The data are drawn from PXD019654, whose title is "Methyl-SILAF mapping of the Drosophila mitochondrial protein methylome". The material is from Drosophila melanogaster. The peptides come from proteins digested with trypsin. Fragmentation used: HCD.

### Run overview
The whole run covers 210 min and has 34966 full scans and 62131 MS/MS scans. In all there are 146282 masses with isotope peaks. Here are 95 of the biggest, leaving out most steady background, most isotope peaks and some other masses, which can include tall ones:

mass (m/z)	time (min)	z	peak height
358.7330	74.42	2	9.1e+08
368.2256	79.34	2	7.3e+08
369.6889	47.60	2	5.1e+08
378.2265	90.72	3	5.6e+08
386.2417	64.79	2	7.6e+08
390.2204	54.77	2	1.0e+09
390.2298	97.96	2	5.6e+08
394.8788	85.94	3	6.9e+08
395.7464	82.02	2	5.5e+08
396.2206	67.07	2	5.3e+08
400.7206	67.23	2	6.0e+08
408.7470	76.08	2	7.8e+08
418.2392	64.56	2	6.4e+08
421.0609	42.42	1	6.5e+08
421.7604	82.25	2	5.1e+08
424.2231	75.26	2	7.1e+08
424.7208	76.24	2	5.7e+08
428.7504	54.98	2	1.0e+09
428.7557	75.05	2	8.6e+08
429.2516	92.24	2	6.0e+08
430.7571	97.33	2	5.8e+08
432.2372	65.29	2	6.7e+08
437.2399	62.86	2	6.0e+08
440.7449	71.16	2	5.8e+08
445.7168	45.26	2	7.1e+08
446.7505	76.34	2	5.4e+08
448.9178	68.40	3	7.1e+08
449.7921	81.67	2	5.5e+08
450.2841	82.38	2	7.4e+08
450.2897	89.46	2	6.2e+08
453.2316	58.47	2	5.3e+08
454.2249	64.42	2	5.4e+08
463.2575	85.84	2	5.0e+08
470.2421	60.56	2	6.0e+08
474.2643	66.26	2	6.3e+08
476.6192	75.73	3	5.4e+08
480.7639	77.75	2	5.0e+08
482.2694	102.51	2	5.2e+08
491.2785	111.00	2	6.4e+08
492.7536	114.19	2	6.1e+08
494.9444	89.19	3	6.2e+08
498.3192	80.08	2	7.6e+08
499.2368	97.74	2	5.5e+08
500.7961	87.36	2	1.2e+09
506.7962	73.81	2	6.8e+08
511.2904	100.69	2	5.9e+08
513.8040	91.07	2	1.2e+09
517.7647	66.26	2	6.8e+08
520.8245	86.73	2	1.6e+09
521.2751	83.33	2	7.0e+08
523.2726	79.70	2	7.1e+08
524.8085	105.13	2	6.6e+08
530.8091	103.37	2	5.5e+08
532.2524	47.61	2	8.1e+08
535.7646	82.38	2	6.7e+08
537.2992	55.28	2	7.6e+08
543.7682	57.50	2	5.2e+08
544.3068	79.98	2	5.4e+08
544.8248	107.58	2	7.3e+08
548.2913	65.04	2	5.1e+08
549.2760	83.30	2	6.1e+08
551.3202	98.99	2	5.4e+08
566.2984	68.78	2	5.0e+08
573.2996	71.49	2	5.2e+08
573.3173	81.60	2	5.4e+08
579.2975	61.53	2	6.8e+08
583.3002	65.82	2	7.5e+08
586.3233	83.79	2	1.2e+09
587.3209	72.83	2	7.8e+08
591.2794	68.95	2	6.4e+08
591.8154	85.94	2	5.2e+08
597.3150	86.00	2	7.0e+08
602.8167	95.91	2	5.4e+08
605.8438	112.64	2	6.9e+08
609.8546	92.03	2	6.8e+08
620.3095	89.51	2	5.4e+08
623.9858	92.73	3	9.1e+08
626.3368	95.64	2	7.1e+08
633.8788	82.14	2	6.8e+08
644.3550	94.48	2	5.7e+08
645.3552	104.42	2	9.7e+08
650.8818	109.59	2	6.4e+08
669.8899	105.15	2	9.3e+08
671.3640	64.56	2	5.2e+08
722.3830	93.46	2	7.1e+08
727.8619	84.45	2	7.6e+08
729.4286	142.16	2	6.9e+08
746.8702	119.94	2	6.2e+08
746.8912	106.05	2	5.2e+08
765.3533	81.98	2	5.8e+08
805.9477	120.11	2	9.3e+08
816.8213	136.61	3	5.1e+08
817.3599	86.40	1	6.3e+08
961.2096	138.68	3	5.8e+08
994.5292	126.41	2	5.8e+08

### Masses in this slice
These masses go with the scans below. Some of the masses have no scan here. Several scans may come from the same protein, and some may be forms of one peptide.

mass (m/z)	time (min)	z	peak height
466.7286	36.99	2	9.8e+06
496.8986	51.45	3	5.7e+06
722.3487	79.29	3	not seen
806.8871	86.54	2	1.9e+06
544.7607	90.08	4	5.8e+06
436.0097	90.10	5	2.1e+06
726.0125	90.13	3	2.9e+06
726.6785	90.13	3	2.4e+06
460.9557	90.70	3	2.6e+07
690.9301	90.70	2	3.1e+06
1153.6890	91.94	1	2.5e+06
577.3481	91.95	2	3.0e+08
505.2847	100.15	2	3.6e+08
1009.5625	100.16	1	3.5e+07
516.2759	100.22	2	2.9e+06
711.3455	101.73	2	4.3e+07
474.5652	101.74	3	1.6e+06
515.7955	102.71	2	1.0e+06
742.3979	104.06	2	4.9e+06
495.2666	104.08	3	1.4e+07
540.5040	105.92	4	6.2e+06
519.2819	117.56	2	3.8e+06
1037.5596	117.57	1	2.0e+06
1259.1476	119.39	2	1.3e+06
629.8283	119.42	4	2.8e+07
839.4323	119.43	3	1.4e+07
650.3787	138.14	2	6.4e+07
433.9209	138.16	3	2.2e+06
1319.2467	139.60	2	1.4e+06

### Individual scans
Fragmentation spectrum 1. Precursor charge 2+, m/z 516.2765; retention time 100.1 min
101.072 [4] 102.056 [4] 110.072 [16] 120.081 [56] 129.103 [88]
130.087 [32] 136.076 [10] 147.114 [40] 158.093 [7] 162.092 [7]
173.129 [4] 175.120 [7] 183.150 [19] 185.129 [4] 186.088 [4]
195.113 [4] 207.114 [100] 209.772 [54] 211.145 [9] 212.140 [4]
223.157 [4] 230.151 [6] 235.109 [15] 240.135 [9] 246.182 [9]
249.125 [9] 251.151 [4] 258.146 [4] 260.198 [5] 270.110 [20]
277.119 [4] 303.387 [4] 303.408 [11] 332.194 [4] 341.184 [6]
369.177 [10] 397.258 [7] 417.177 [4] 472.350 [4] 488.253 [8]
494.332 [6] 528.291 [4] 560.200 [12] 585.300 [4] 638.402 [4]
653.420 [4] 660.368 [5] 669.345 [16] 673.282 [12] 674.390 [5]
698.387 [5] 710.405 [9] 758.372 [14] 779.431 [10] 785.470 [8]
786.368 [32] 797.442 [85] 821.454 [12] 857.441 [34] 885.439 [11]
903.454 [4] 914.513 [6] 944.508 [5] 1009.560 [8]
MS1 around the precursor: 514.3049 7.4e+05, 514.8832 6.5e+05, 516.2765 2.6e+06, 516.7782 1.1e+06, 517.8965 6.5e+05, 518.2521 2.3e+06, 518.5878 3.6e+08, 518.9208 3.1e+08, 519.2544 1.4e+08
Fragment assignments:
y1+ 147.114
y2+ 246.182
y4+ 472.350
y6+ 710.405
y7+ 797.442
y8+ 944.508
b2+ 235.109
b5+ 560.200
b6+ 673.282
b7+ 786.368
b8+ 885.439
y1-H2O+ 129.103
y1-NH3+ 130.087
y7-H2O+ 779.431
a2+ 207.114
a7+ 758.372
a8+ 857.441
immonium F 120.081
Call: SFSTDLLVK, carrying a sodium ion in place of a proton (+21.982 Da) at an undetermined site
Reliability: 90%

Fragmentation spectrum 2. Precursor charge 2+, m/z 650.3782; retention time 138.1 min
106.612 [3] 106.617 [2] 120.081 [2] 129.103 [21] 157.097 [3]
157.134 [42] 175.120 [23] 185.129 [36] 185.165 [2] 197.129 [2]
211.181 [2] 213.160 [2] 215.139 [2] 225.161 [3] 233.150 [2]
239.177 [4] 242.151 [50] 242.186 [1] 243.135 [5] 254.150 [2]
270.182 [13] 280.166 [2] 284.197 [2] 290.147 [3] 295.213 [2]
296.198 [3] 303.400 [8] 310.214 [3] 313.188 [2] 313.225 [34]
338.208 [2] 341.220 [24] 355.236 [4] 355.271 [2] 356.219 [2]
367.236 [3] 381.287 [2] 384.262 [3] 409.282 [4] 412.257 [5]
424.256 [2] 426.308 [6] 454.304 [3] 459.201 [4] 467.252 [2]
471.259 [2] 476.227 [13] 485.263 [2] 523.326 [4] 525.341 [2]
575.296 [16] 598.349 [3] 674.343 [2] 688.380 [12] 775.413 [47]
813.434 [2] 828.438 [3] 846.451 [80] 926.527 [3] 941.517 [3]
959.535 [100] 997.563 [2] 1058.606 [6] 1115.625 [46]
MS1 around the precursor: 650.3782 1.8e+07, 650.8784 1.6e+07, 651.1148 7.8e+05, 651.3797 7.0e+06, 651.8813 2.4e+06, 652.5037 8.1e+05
Fragment assignments:
y1+ 175.120
y2+ 290.147
y3+ 476.227
y4+ 575.296
y5+ 688.380
y6+ 775.413
y7+ 846.451
y8+ 959.535
y9+ 1058.606
y10+ 1115.625
b2+ 185.129
b3+ 242.151
b4+ 341.220
b5+ 454.304
b6+ 525.341
y3-NH3+ 459.201
y7-H2O+ 828.438
y8-H2O+ 941.517
a2+ 157.134
a4+ 313.225
a5+ 426.308
int. GV-CO 129.103
int. GV 157.097
int. VL-CO 185.165
int. VL 213.160
int. LGV 270.182
int. VLA 284.197
Call: ALGVLASLVWDR
Reliability: 99%

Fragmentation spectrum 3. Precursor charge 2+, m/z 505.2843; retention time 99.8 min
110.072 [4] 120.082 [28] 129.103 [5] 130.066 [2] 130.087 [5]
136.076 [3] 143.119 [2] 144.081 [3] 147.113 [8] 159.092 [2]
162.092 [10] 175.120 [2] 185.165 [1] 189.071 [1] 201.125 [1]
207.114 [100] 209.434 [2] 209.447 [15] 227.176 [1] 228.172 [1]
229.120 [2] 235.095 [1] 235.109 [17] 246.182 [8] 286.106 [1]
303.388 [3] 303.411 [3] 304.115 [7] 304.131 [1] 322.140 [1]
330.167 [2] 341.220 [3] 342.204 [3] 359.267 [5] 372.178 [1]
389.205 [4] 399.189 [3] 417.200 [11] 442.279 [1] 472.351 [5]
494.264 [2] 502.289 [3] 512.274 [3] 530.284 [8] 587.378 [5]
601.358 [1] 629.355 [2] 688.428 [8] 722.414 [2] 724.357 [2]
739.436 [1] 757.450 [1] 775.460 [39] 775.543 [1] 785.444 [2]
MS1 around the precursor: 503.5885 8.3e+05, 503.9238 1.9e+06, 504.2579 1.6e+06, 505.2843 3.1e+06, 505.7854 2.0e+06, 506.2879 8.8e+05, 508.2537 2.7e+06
Against scan 1, this peptide measures about 21.98 Da lighter. The peaks in common include that scan's b2+, y1+, y2+ and y4+. Shifted by that mass: that scan's y6+ to 688.428, y7+ to 775.460.
Fragment assignments:
y1+ 147.113
y2+ 246.182
y3+ 359.267
y4+ 472.351
y5+ 587.378
y6+ 688.428
y7+ 775.460
b2+ 235.109
b3+ 322.140
y1-H2O+ 129.103
y1-NH3+ 130.087
y2-H2O+ 228.172
y7-H2O+ 757.450
b3-H2O+ 304.131
a2+ 207.114
int. DL-CO 201.125
int. LL 227.176
int. DL 229.120
int. STD-H2O 286.106
int. STD 304.115
int. TDL 330.167
int. DLL 342.204
int. STDL 417.200
immonium F 120.082
Call: SFSTDLLVK
Reliability: 99%

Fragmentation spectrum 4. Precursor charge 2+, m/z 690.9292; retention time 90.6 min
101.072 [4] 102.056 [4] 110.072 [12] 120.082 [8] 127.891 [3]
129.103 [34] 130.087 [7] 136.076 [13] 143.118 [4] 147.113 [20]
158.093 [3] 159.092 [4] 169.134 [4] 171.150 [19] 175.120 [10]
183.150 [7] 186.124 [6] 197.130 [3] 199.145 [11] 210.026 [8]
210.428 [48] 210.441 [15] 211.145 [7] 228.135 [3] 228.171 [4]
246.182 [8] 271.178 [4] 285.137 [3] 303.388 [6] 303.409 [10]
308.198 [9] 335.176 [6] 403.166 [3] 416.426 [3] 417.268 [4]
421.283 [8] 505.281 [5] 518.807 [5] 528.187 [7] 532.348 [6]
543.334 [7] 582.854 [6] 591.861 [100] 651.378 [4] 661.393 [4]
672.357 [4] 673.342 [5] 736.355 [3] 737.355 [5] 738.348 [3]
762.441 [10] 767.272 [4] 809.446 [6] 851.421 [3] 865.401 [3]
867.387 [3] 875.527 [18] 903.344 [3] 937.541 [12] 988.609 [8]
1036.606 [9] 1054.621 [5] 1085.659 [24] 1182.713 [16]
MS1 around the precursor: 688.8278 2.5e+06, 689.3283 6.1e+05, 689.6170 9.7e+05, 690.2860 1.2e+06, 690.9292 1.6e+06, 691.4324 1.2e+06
Fragment assignments:
y1+ 147.113
y2+ 246.182
y5+ 532.348
y6+ 661.393
y7+ 762.441
y8+ 875.527
y9+ 988.609
y10+ 1085.659
y10++ 543.334
y11+ 1182.713
y11++ 591.861
b2+ 199.145
y1-H2O+ 129.103
y1-NH3+ 130.087
y2-H2O+ 228.171
y11-H2O++ 582.854
a2+ 171.150
int. VP-CO 169.134
int. PI-CO 183.150
int. GK 186.124
int. VP 197.130
int. PI 211.145
int. PPI 308.198
int. PPIL 421.283
int. PPILTE 651.378
immonium E 102.056
Call: VVPPILTETGKVK
Reliability: 99%

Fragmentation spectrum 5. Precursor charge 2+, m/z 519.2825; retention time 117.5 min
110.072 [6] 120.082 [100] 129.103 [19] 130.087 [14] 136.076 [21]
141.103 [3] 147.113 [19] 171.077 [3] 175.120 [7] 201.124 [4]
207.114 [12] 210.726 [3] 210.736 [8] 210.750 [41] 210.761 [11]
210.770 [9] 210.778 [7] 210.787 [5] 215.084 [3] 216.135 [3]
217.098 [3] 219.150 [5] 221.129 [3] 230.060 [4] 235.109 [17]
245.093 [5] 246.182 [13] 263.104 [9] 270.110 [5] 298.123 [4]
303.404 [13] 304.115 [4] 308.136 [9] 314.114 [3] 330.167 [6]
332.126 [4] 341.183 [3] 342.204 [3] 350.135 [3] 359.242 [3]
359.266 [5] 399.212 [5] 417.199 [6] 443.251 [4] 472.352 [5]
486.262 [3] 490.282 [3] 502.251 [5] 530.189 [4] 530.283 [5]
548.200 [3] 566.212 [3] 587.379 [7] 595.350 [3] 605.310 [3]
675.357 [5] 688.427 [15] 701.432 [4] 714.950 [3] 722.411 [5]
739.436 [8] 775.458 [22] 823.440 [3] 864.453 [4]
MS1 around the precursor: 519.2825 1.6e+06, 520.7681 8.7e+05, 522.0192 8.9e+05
Against scan 3, the neutral mass is about 28.00 Da heavier. The peaks in common include scan 3's y1+, y2+, y3+, y4+, y5+, y6+ and y7+. Shifted by that mass: scan 3's b2+ to 263.104, b3+ to 350.135.
Fragment assignments:
y1+ 147.113
y2+ 246.182
y3+ 359.266
y4+ 472.352
y5+ 587.379
y6+ 688.427
y7+ 775.458
b2+ 263.104
b3+ 350.135
b5+ 566.212
y1-H2O+ 129.103
y1-NH3+ 130.087
b2-H2O+ 245.093
b3-H2O+ 332.126
b5-H2O+ 548.200
a2+ 235.109
int. STD 304.115
int. TDL 330.167
int. DLL 342.204
int. STDL 417.199
int. TDLL 443.251
immonium F 120.082
Call: (+27.99)-SFSTDLLVK
Reliability: 85%

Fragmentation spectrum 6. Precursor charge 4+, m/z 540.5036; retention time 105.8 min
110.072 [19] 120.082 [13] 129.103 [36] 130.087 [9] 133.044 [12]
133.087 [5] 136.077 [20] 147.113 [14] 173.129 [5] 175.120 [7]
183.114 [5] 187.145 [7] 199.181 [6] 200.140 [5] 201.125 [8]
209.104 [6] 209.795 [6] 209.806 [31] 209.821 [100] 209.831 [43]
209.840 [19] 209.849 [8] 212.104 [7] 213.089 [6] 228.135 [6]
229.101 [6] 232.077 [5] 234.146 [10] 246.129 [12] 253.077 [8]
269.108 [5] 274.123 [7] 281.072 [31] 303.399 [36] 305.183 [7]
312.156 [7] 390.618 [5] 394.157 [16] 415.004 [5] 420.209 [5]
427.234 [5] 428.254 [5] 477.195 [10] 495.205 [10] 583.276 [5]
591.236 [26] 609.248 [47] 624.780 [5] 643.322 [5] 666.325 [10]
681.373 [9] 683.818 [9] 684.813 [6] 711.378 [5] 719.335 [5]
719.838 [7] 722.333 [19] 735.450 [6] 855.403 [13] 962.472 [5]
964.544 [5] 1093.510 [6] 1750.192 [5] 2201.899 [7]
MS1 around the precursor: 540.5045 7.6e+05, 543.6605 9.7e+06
Fragment assignments:
y1+ 147.113
y2+ 234.146
y3+ 305.183
y4+ 420.209
y5+ 583.276
y8+ 962.472
y9+ 1093.510
y11++ 683.818
y12++ 719.335
b2+ 281.072
b3+ 394.157
b4+ 495.205
b5+ 609.248
b6+ 722.333
y1-H2O+ 129.103
y1-NH3+ 130.087
b5-H2O+ 591.236
a2+ 253.077
immonium H 110.072
immonium C(cam) 133.044
immonium Y 136.077
y12++ M+1 719.838
Call: C(+39.99)HLTNIAC(+57.02)LMHNKYDASK
Reliability: 75%

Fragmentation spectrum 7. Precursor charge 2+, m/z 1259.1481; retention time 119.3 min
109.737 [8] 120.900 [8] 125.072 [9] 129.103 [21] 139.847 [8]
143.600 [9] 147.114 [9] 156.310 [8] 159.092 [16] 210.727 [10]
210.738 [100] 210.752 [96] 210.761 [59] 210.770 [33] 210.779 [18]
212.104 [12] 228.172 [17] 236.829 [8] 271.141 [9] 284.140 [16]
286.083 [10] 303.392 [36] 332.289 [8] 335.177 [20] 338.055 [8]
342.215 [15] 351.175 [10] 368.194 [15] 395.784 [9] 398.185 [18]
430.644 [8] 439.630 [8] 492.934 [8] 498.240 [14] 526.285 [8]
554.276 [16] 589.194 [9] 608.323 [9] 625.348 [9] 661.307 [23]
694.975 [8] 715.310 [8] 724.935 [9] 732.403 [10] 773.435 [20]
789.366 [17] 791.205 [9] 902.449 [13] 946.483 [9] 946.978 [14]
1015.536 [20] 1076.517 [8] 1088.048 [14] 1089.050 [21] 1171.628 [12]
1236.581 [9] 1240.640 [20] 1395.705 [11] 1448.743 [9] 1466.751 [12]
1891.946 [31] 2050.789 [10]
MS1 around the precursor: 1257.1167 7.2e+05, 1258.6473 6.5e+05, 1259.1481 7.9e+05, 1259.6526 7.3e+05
Fragment assignments:
y1+ 147.114
y3+ 335.177
y4+ 498.240
y5+ 661.307
y6+ 789.366
y7+ 902.449
y8+ 1015.536
y10+ 1171.628
y12+ 1395.705
y13+ 1466.751
y17+ 1891.946
y17++ 946.483
y19++ 1088.048
b2+ 228.172
b3+ 342.215
b5+ 625.348
y1-H2O+ 129.103
y13-H2O+ 1448.743
b5-NH3+ 608.323
b11-H2O+ 1240.640
int. NPW 398.185
immonium W 159.092
y17++ M+1 946.978
Call: VKNPWPNVDAHSGVLLQYYGMK via the M+1 peak
Reliability: 99%

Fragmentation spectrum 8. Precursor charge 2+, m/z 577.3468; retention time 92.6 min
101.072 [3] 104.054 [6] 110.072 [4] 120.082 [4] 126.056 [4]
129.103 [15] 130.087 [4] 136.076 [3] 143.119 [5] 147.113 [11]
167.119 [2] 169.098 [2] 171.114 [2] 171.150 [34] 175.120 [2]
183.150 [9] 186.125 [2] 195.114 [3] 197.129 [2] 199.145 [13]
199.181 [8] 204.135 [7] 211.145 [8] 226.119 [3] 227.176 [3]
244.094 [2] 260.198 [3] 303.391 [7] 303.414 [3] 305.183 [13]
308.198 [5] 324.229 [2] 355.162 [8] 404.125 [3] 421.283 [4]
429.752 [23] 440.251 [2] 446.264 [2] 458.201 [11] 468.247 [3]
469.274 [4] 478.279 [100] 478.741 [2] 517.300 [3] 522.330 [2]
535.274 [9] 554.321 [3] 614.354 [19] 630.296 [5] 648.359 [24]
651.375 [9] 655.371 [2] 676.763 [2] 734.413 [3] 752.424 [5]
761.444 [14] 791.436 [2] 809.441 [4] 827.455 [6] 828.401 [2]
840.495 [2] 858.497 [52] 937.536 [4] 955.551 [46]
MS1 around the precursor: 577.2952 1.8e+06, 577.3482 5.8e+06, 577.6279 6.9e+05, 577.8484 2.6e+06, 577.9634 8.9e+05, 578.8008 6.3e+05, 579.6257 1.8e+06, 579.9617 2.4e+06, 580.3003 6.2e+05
Compared with scan 4, the neutral mass is about 227.16 Da lighter. Shared peaks include scan 4's b2+ and y1+. Shifted by that mass: that scan's y5+ to 305.183 (y3+ here), y7+ to 535.274 (y5+ here), y8+ to 648.359 (y6+ here), y9+ to 761.444 (y7+ here), y10+ to 858.497 (y8+ here).
Fragment assignments:
y1+ 147.113
y2+ 204.135
y3+ 305.183
y5+ 535.274
y6+ 648.359
y7+ 761.444
y8+ 858.497
y8++ 429.752
y9+ 955.551
y9++ 478.279
b2+ 199.145
y1-H2O+ 129.103
y1-NH3+ 130.087
y2-H2O+ 186.125
y8-H2O+ 840.495
y9-H2O+ 937.536
y9-H2O++ 469.274
a2+ 171.150
int. PP-CO 167.119
int. PI-CO 183.150
int. PP 195.114
int. VP 197.129
int. IL-CO 199.181
int. PI 211.145
int. IL 227.176
int. PPI 308.198
int. PIL 324.229
int. PPIL 421.283
int. PPILT 522.330
int. PILTE 554.321
int. PPILTE 651.375
int. PILTET 655.371
Call: VVPPILTETGK
Reliability: 99%

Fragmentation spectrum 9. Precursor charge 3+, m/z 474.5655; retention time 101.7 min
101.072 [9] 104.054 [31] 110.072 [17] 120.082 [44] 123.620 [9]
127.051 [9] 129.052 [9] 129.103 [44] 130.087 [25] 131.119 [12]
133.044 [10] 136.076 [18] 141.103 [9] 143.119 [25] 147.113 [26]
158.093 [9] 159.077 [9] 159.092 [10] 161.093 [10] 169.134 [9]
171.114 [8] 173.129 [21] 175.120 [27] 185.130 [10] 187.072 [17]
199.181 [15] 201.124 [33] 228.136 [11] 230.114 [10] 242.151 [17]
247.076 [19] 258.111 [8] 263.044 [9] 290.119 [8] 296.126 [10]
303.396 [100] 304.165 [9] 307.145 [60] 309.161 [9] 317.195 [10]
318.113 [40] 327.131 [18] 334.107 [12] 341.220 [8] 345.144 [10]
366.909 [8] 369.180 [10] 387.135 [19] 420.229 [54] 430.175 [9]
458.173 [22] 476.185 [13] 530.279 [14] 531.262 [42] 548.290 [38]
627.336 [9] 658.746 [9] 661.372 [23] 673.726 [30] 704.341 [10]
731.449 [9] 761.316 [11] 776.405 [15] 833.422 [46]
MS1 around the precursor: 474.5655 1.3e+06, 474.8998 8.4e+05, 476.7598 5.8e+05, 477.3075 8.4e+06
Fragment assignments:
y1+ 147.113
y2+ 307.145
y3+ 420.229
y4+ 548.290
y5+ 661.372
y6+ 776.405
y7+ 833.422
b2+ 247.076
b3+ 318.113
b5+ 476.185
b8+ 761.316
y1-H2O+ 129.103
y1-NH3+ 130.087
y4-H2O+ 530.279
y4-NH3+ 531.262
b5-H2O+ 458.173
a3+ 290.119
int. AAS 230.114
int. DAA 258.111
int. DAAS 345.144
immonium Q 101.072
immonium M 104.054
immonium C(cam) 133.044
Call: MDAASIGDLQLC(+57.02)K
Reliability: 99%

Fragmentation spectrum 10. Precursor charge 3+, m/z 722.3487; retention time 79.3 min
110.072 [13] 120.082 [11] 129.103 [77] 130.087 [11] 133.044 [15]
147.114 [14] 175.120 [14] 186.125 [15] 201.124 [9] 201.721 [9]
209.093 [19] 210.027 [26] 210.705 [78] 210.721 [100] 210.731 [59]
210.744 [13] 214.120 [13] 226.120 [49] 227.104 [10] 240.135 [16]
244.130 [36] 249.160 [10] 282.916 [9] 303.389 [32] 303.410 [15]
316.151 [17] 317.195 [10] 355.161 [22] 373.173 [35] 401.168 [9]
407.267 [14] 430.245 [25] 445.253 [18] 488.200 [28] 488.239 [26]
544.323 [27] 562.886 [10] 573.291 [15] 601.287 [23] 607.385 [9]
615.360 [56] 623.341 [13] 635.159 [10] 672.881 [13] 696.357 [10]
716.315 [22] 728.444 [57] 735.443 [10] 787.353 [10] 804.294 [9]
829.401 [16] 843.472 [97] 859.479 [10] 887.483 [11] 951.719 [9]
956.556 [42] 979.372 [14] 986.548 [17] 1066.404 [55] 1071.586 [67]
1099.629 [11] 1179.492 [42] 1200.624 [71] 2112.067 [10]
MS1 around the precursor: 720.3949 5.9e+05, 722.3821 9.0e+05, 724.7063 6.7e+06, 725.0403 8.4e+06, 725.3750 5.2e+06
Fragment assignments:
y1+ 147.114
y4+ 488.239
y8+ 979.372
y9+ 1066.404
y10+ 1179.492
b7+ 887.483
b8+ 986.548
b9+ 1099.629
y1-H2O+ 129.103
y1-NH3+ 130.087
y3-H2O+ 373.173
immonium C(cam) 133.044
Call: RKETVC(+57.02)IVLSDDTC(+57.02)PDEK
Reliability: 85%

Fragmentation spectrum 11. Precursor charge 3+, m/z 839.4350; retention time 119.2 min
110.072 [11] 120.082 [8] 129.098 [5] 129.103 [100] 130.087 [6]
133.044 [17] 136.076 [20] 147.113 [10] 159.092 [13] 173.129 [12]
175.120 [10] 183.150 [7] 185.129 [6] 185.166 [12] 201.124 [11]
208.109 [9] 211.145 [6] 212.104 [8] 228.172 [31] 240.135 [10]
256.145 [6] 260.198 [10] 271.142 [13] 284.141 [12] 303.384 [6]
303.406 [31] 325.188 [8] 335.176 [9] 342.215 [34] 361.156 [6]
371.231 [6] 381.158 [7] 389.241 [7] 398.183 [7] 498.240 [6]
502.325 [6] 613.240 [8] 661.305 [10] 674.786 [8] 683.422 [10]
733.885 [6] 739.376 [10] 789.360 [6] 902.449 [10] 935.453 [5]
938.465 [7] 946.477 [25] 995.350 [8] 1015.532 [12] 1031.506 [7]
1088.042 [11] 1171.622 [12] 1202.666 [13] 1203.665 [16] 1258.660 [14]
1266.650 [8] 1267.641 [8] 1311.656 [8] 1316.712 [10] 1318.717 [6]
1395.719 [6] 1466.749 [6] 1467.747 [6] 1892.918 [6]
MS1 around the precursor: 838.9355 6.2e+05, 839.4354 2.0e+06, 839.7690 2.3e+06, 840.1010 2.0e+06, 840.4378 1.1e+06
Fragment assignments:
y1+ 147.113
y3+ 335.176
y4+ 498.240
y5+ 661.305
y6+ 789.360
y7+ 902.449
y8+ 1015.532
y10+ 1171.622
y11+ 1258.660
y12+ 1395.719
y13+ 1466.749
y13++ 733.885
y17++ 946.477
y19++ 1088.042
b2+ 228.172
b3+ 342.215
y1-H2O+ 129.103
y1-NH3+ 130.087
b2-NH3+ 211.145
b3-NH3+ 325.188
int. NPW 398.183
immonium H 110.072
immonium Y 136.076
immonium W 159.092
y13+ M+1 1467.747
Call: VKNPWPNVDAHSGVLLQYYGMK
Reliability: 99%

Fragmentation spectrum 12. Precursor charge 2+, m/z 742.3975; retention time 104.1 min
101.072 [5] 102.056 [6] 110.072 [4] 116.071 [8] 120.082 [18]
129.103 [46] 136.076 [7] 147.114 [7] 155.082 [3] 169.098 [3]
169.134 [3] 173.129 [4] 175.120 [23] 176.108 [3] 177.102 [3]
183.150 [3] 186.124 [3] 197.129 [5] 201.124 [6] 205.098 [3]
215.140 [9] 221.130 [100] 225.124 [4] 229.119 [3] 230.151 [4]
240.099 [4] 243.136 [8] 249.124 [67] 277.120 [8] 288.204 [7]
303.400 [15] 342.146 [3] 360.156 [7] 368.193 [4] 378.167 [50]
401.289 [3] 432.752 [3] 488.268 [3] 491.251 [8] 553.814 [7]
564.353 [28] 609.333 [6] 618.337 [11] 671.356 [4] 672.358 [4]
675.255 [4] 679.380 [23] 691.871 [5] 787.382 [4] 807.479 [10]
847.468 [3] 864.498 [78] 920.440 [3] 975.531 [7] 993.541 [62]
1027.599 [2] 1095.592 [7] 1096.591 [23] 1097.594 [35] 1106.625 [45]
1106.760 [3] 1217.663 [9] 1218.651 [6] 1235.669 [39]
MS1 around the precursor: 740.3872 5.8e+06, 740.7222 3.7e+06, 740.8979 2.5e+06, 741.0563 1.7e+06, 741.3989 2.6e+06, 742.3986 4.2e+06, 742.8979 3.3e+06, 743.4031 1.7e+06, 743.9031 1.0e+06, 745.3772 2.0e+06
Fragment assignments:
y1+ 175.120
y2+ 288.204
y3+ 401.289
y4+ 564.353
y5+ 679.380
y6+ 807.479
y7+ 864.498
y7++ 432.752
y8+ 993.541
y9+ 1106.625
y9++ 553.814
y10+ 1235.669
y10++ 618.337
y11++ 691.871
b2+ 249.124
b3+ 378.167
b4+ 491.251
b8+ 920.440
y7-NH3+ 847.468
y8-H2O+ 975.531
y8-H2O++ 488.268
y10-H2O+ 1217.663
y10-NH3+ 1218.651
y10-H2O++ 609.333
b3-H2O+ 360.156
a2+ 221.130
int. GK 186.124
int. EL-CO 215.140
int. EL-H2O 225.124
int. EL 243.136
int. FE 277.120
immonium E 102.056
immonium F 120.082
immonium Y 136.076
Call: TFELEGKDYILR
Reliability: 99%

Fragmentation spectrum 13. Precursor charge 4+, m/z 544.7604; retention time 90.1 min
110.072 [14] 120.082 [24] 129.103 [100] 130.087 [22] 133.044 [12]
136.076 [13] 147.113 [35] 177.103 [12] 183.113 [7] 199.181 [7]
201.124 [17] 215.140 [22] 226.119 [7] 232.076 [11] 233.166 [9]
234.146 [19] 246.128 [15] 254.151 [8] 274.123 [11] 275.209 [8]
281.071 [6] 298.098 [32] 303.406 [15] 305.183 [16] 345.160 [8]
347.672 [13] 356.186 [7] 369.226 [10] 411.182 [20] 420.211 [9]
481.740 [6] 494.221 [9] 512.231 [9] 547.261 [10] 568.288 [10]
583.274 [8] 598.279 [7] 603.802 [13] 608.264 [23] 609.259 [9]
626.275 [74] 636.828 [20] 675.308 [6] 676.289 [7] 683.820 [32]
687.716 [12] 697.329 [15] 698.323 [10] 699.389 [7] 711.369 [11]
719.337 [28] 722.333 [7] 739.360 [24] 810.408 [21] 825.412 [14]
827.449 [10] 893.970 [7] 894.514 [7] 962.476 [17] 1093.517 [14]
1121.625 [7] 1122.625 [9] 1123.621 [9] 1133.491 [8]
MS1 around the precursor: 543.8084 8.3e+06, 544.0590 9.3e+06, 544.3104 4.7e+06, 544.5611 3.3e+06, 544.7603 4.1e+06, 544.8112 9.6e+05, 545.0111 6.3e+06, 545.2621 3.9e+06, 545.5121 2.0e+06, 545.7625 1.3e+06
Fragment assignments:
y1+ 147.113
y2+ 234.146
y3+ 305.183
y4+ 420.211
y5+ 583.274
y6+ 711.369
y6++ 356.186
y7+ 825.412
y8+ 962.476
y8++ 481.740
y9+ 1093.517
y9++ 547.261
y10++ 603.802
y11++ 683.820
y12++ 719.337
b2+ 298.098
b3+ 411.182
b4+ 512.231
b5+ 626.275
b6+ 739.360
y1-H2O+ 129.103
y1-NH3+ 130.087
y6-NH3++ 347.672
y11-NH3++ 675.308
b4-H2O+ 494.221
b5-H2O+ 608.264
b6-NH3+ 722.333
a1+ 133.044
a5+ 598.279
int. LT 215.140
int. AC(+57.02) 232.076
int. C(+57.02)L-CO 246.128
int. C(+57.02)L 274.123
int. IAC(+57.02) 345.160
immonium H 110.072
immonium Y 136.076
Call: C(+57.02)HLTNIAC(+57.02)LMHNKYDASK
Reliability: 99%

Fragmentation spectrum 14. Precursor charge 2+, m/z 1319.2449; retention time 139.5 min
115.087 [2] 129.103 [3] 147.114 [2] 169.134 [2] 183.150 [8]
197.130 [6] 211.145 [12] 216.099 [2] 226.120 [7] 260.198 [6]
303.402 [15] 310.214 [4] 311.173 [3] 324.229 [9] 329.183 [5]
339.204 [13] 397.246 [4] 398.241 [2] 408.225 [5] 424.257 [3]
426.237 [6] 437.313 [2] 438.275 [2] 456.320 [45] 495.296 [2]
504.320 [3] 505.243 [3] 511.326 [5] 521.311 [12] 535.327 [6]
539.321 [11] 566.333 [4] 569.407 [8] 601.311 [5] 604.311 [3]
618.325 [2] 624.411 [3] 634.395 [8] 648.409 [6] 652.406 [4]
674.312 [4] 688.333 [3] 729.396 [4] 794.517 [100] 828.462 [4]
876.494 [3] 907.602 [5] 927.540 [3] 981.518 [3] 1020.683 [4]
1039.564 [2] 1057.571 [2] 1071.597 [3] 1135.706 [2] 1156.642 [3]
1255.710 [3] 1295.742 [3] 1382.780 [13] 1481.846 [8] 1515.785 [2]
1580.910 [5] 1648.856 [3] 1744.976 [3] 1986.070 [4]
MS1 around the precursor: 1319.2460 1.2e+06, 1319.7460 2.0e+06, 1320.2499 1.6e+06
Fragment assignments:
y1+ 147.114
y2+ 260.198
y4+ 456.320
y5+ 569.407
y7+ 794.517
y8+ 907.602
y9+ 1020.683
y10+ 1135.706
y11+ 1295.742
y12+ 1382.780
y13+ 1481.846
y14+ 1580.910
y18+ 1986.070
b4+ 329.183
b5+ 426.237
b6+ 539.321
b7+ 652.406
b11+ 1057.571
b12+ 1156.642
b13+ 1255.710
y1-H2O+ 129.103
b4-H2O+ 311.173
b5-H2O+ 408.225
b6-H2O+ 521.311
b7-H2O+ 634.395
b10-H2O+ 876.494
b11-H2O+ 1039.564
a5+ 398.241
a6+ 511.326
a7+ 624.411
int. PV-CO 169.134
int. PI-CO 183.150
int. PV 197.130
int. PI 211.145
int. GGT 216.099
int. PQ 226.120
int. LPV 310.214
int. PII 324.229
int. IPQ 339.204
int. QLPV 438.275
int. PQLPV 535.327
int. PIIGGQ 566.333
int. PQLPVI 648.409
Call: IGGTPIIGGQYVVSC(+57.02)DLIPQLPVIK
Reliability: 99%

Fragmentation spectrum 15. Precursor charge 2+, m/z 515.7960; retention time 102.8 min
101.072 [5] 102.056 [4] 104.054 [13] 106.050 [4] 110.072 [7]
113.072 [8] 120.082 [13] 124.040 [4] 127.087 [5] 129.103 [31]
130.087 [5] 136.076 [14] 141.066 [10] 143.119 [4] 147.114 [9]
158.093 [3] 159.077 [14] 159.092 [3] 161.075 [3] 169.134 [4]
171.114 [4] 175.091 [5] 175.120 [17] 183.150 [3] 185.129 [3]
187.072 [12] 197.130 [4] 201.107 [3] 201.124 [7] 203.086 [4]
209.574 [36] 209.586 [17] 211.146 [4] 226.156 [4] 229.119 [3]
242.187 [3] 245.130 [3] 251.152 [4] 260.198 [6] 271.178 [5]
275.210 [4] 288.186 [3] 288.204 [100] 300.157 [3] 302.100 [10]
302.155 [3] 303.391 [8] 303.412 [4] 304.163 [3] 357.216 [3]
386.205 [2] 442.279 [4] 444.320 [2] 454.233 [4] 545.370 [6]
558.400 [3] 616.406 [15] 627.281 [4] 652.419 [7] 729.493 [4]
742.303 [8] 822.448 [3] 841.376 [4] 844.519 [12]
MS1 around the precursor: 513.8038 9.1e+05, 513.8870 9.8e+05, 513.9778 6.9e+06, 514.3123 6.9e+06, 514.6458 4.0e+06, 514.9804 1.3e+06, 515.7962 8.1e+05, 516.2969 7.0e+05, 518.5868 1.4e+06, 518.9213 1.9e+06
Fragment assignments:
y1+ 147.114
y2+ 260.198
y4+ 444.320
y5+ 545.370
y6+ 616.406
y7+ 729.493
y8+ 844.519
b2+ 187.072
b3+ 302.100
y1-H2O+ 129.103
y1-NH3+ 130.087
y2-H2O+ 242.187
a2+ 159.077
immonium E 102.056
Call: GEDLATAILK
Reliability: 99%

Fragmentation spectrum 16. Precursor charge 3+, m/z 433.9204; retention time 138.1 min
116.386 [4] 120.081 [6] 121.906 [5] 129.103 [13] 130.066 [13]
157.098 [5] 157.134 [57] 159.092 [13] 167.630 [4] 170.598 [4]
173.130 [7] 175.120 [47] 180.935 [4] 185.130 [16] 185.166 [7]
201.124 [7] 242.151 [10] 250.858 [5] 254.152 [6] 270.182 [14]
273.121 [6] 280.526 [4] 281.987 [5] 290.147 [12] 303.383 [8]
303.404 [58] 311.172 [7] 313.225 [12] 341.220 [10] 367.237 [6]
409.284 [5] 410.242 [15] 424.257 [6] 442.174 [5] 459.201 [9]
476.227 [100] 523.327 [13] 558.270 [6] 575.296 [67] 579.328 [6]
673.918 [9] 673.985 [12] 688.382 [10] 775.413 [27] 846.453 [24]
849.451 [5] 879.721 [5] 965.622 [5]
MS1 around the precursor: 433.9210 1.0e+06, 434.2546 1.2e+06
Same neutral mass as scan 2, at another charge and at about the same time. Shared peaks include that scan's b4+, y1+, y2+, y3+, y4+, y5+, y6+ and y7+.
Fragment assignments:
y1+ 175.120
y2+ 290.147
y3+ 476.227
y4+ 575.296
y5+ 688.382
y6+ 775.413
y7+ 846.453
y11+++ 410.242
b2+ 185.130
b3+ 242.151
b4+ 341.220
y2-NH3+ 273.121
y3-NH3+ 459.201
y4-NH3+ 558.270
a2+ 157.134
a4+ 313.225
int. GV-CO 129.103
int. GV 157.098
int. SL-CO 173.130
int. SL 201.124
int. LGV 270.182
immonium W 159.092
Call: ALGVLASLVWDR
Reliability: 99%

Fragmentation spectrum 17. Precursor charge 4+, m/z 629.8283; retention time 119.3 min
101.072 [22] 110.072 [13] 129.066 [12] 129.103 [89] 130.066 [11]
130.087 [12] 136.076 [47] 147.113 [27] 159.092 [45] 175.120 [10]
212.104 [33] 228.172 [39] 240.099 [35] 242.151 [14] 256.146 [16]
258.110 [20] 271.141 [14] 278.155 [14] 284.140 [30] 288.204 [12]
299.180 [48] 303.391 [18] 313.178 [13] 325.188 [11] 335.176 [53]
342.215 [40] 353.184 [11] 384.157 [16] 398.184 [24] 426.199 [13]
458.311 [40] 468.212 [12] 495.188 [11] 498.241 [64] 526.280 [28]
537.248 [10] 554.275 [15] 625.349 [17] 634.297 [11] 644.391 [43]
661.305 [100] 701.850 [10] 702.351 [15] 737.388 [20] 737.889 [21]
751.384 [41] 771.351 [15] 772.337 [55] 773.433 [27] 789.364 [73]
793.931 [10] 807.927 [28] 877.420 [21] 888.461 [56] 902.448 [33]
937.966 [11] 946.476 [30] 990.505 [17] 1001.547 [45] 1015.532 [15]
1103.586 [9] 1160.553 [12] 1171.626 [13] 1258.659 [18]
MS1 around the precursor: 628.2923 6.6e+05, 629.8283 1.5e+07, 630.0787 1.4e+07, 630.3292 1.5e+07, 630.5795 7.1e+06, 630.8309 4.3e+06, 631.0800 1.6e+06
Same neutral mass as scan 11, in a different charge state and at about the same time. Shared peaks include scan 11's y4+, y5+, y6+, y7+, y8+, y10+, y11+ and y17++.
Fragment assignments:
y1+ 147.113
y2+ 278.155
y3+ 335.176
y4+ 498.241
y5+ 661.305
y6+ 789.364
y7+ 902.448
y8+ 1015.532
y10+ 1171.626
y11+ 1258.659
y17++ 946.476
b2+ 228.172
b3+ 342.215
b5+ 625.349
b5++ 313.178
b13++ 701.850
b14++ 751.384
b15++ 807.927
y1-H2O+ 129.103
y1-NH3+ 130.087
y6-NH3+ 772.337
y17-NH3++ 937.966
b3-NH3+ 325.188
int. NP 212.104
int. LQ 242.151
int. PW-CO 256.146
int. PW 284.140
int. YYG 384.157
int. NPW 398.184
int. PNVD 426.199
int. KNPW 526.280
int. PNVDAH 634.297
immonium Q 101.072
immonium H 110.072
immonium Y 136.076
immonium W 159.092
b13++ M+1 702.351
Call: VKNPWPNVDAHSGVLLQYYGMK
Reliability: 99%

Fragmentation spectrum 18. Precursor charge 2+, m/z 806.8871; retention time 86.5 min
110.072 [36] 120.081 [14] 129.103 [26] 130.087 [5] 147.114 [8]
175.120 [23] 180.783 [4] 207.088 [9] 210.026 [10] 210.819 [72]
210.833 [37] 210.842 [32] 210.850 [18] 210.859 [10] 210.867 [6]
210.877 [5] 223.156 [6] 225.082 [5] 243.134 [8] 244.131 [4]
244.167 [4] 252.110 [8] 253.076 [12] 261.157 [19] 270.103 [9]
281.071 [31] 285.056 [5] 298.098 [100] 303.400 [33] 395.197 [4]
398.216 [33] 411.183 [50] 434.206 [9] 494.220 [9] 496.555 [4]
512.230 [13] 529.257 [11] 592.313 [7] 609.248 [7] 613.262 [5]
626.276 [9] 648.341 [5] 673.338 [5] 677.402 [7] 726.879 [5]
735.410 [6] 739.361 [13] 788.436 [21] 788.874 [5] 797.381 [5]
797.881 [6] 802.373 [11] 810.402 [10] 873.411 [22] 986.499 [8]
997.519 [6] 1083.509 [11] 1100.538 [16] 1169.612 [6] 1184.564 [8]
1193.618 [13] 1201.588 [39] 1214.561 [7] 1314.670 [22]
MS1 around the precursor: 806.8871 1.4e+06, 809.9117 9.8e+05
Fragment assignments:
y1+ 147.114
y2+ 261.157
y3+ 398.216
y4+ 529.257
y6+ 802.373
y7+ 873.411
y8+ 986.499
y9+ 1100.538
y10+ 1201.588
y11+ 1314.670
b2+ 298.098
b3+ 411.183
b4+ 512.230
b5+ 626.276
b6+ 739.361
b7+ 810.402
b9+ 1083.509
b10+ 1214.561
y1-H2O+ 129.103
y1-NH3+ 130.087
y2-NH3+ 244.131
y10-NH3+ 1184.564
b4-H2O+ 494.220
b5-NH3+ 609.248
a2+ 270.103
prec-H2O++ 797.381
int. HN 252.110
immonium H 110.072
prec-H2O++ M+1 797.881
Call: C(+57.02)HLTNIAC(+57.02)LMHNK via the M+1 peak
Reliability: 99%

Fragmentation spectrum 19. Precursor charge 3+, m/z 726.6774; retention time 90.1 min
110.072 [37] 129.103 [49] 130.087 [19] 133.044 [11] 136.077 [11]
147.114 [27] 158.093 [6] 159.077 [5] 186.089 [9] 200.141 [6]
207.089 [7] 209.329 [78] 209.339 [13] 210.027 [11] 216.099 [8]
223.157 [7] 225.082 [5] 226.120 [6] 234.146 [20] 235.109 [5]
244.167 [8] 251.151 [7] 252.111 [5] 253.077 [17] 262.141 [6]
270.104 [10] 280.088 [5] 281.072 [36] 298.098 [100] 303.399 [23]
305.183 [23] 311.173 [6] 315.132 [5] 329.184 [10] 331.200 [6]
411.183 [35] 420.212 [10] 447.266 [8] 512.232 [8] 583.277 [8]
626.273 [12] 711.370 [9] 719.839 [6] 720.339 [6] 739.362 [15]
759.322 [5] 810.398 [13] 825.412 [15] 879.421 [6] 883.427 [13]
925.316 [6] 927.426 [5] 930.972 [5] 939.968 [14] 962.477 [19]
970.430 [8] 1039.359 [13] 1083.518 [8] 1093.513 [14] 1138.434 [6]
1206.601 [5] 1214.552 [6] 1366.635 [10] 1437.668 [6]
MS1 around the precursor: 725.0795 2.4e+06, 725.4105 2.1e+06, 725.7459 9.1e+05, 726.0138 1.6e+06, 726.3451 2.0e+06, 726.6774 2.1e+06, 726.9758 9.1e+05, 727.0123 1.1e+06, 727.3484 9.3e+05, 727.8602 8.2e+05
Fragment assignments:
y1+ 147.114
y2+ 234.146
y3+ 305.183
y4+ 420.212
y5+ 583.277
y6+ 711.370
y7+ 825.412
y8+ 962.477
y9+ 1093.513
y10+ 1206.601
y11+ 1366.635
y12+ 1437.668
y15++ 883.427
y16++ 939.968
b2+ 298.098
b3+ 411.183
b4+ 512.232
b5+ 626.273
b6+ 739.362
b7+ 810.398
b8+ 970.430
b9+ 1083.518
b10+ 1214.552
y1-H2O+ 129.103
y1-NH3+ 130.087
y16-H2O++ 930.972
b2-H2O+ 280.088
b15-H2O++ 927.426
a1+ 133.044
a2+ 270.104
prec-NH3+++ 720.339
int. AS 159.077
int. TN 216.099
int. HL-CO 223.157
int. HL 251.151
int. HN 252.111
int. LTN-H2O 311.173
int. LTN 329.184
immonium H 110.072
immonium Y 136.077
Call: C(+57.02)HLTNIAC(+57.02)LMHNKYDASK via the M+2 peak
Reliability: 99%

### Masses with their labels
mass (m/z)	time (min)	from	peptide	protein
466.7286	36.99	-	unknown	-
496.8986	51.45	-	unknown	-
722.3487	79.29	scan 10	RKETVC(+57.02)IVLSDDTC(+57.02)PDEK	TER94
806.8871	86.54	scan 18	C(+57.02)HLTNIAC(+57.02)LMHNK via the M+1 peak	cathD
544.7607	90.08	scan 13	C(+57.02)HLTNIAC(+57.02)LMHNKYDASK	cathD
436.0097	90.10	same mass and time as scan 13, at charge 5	C(+57.02)HLTNIAC(+57.02)LMHNKYDASK	cathD
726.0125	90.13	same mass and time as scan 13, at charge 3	C(+57.02)HLTNIAC(+57.02)LMHNKYDASK	cathD
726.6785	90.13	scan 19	C(+57.02)HLTNIAC(+57.02)LMHNKYDASK via the M+2 peak	cathD
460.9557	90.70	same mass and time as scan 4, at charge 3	VVPPILTETGKVK	Cs1
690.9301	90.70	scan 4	VVPPILTETGKVK	Cs1
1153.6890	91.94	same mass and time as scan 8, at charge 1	VVPPILTETGK	Cs1
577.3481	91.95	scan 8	VVPPILTETGK	Cs1
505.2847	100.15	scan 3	SFSTDLLVK	Cs1
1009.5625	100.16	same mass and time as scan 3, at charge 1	SFSTDLLVK	Cs1
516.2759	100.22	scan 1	SFSTDLLVK, carrying a sodium ion in place of a proton (+21.982 Da) at an undetermined site	Cs1
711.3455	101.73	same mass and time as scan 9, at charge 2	MDAASIGDLQLC(+57.02)K	cathD
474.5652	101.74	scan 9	MDAASIGDLQLC(+57.02)K	cathD
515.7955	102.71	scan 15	GEDLATAILK	TER94
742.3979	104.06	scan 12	TFELEGKDYILR	cathD
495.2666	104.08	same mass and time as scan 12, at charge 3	TFELEGKDYILR	cathD
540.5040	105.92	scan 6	C(+39.99)HLTNIAC(+57.02)LMHNKYDASK (uncertain)	cathD, if the peptide is right
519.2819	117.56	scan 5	(+27.99)-SFSTDLLVK	Cs1
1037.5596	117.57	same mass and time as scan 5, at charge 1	(+27.99)-SFSTDLLVK	Cs1
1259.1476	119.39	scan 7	VKNPWPNVDAHSGVLLQYYGMK via the M+1 peak	Cs1
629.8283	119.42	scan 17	VKNPWPNVDAHSGVLLQYYGMK	Cs1
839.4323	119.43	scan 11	VKNPWPNVDAHSGVLLQYYGMK	Cs1
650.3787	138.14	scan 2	ALGVLASLVWDR	Cs1
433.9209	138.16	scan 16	ALGVLASLVWDR	Cs1
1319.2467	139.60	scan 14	IGGTPIIGGQYVVSC(+57.02)DLIPQLPVIK	cathD

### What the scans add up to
- Scans 1, 2, 3, 4, 5, 7, 8, 11, 16 and 17: 5 peptides of Probable citrate synthase, mitochondrial (Cs1, Q9W401). These scans cover residues 384-416, 430-441 and 452-460 of its 464 residues.
- Scans 9, 12, 13, 14, 18 and 19: 5 peptides of Cathepsin D (cathD, Q7K485). These scans cover residues 104-121, 257-269, 297-321 and 328-339 of its 392 residues. Scan 6 may belong here too.
- Scans 10 and 15: 2 peptides of Transitional endoplasmic reticulum ATPase TER94 (TER94, Q7KN62). These scans cover residues 6-15 and 61-78 of its 801 residues.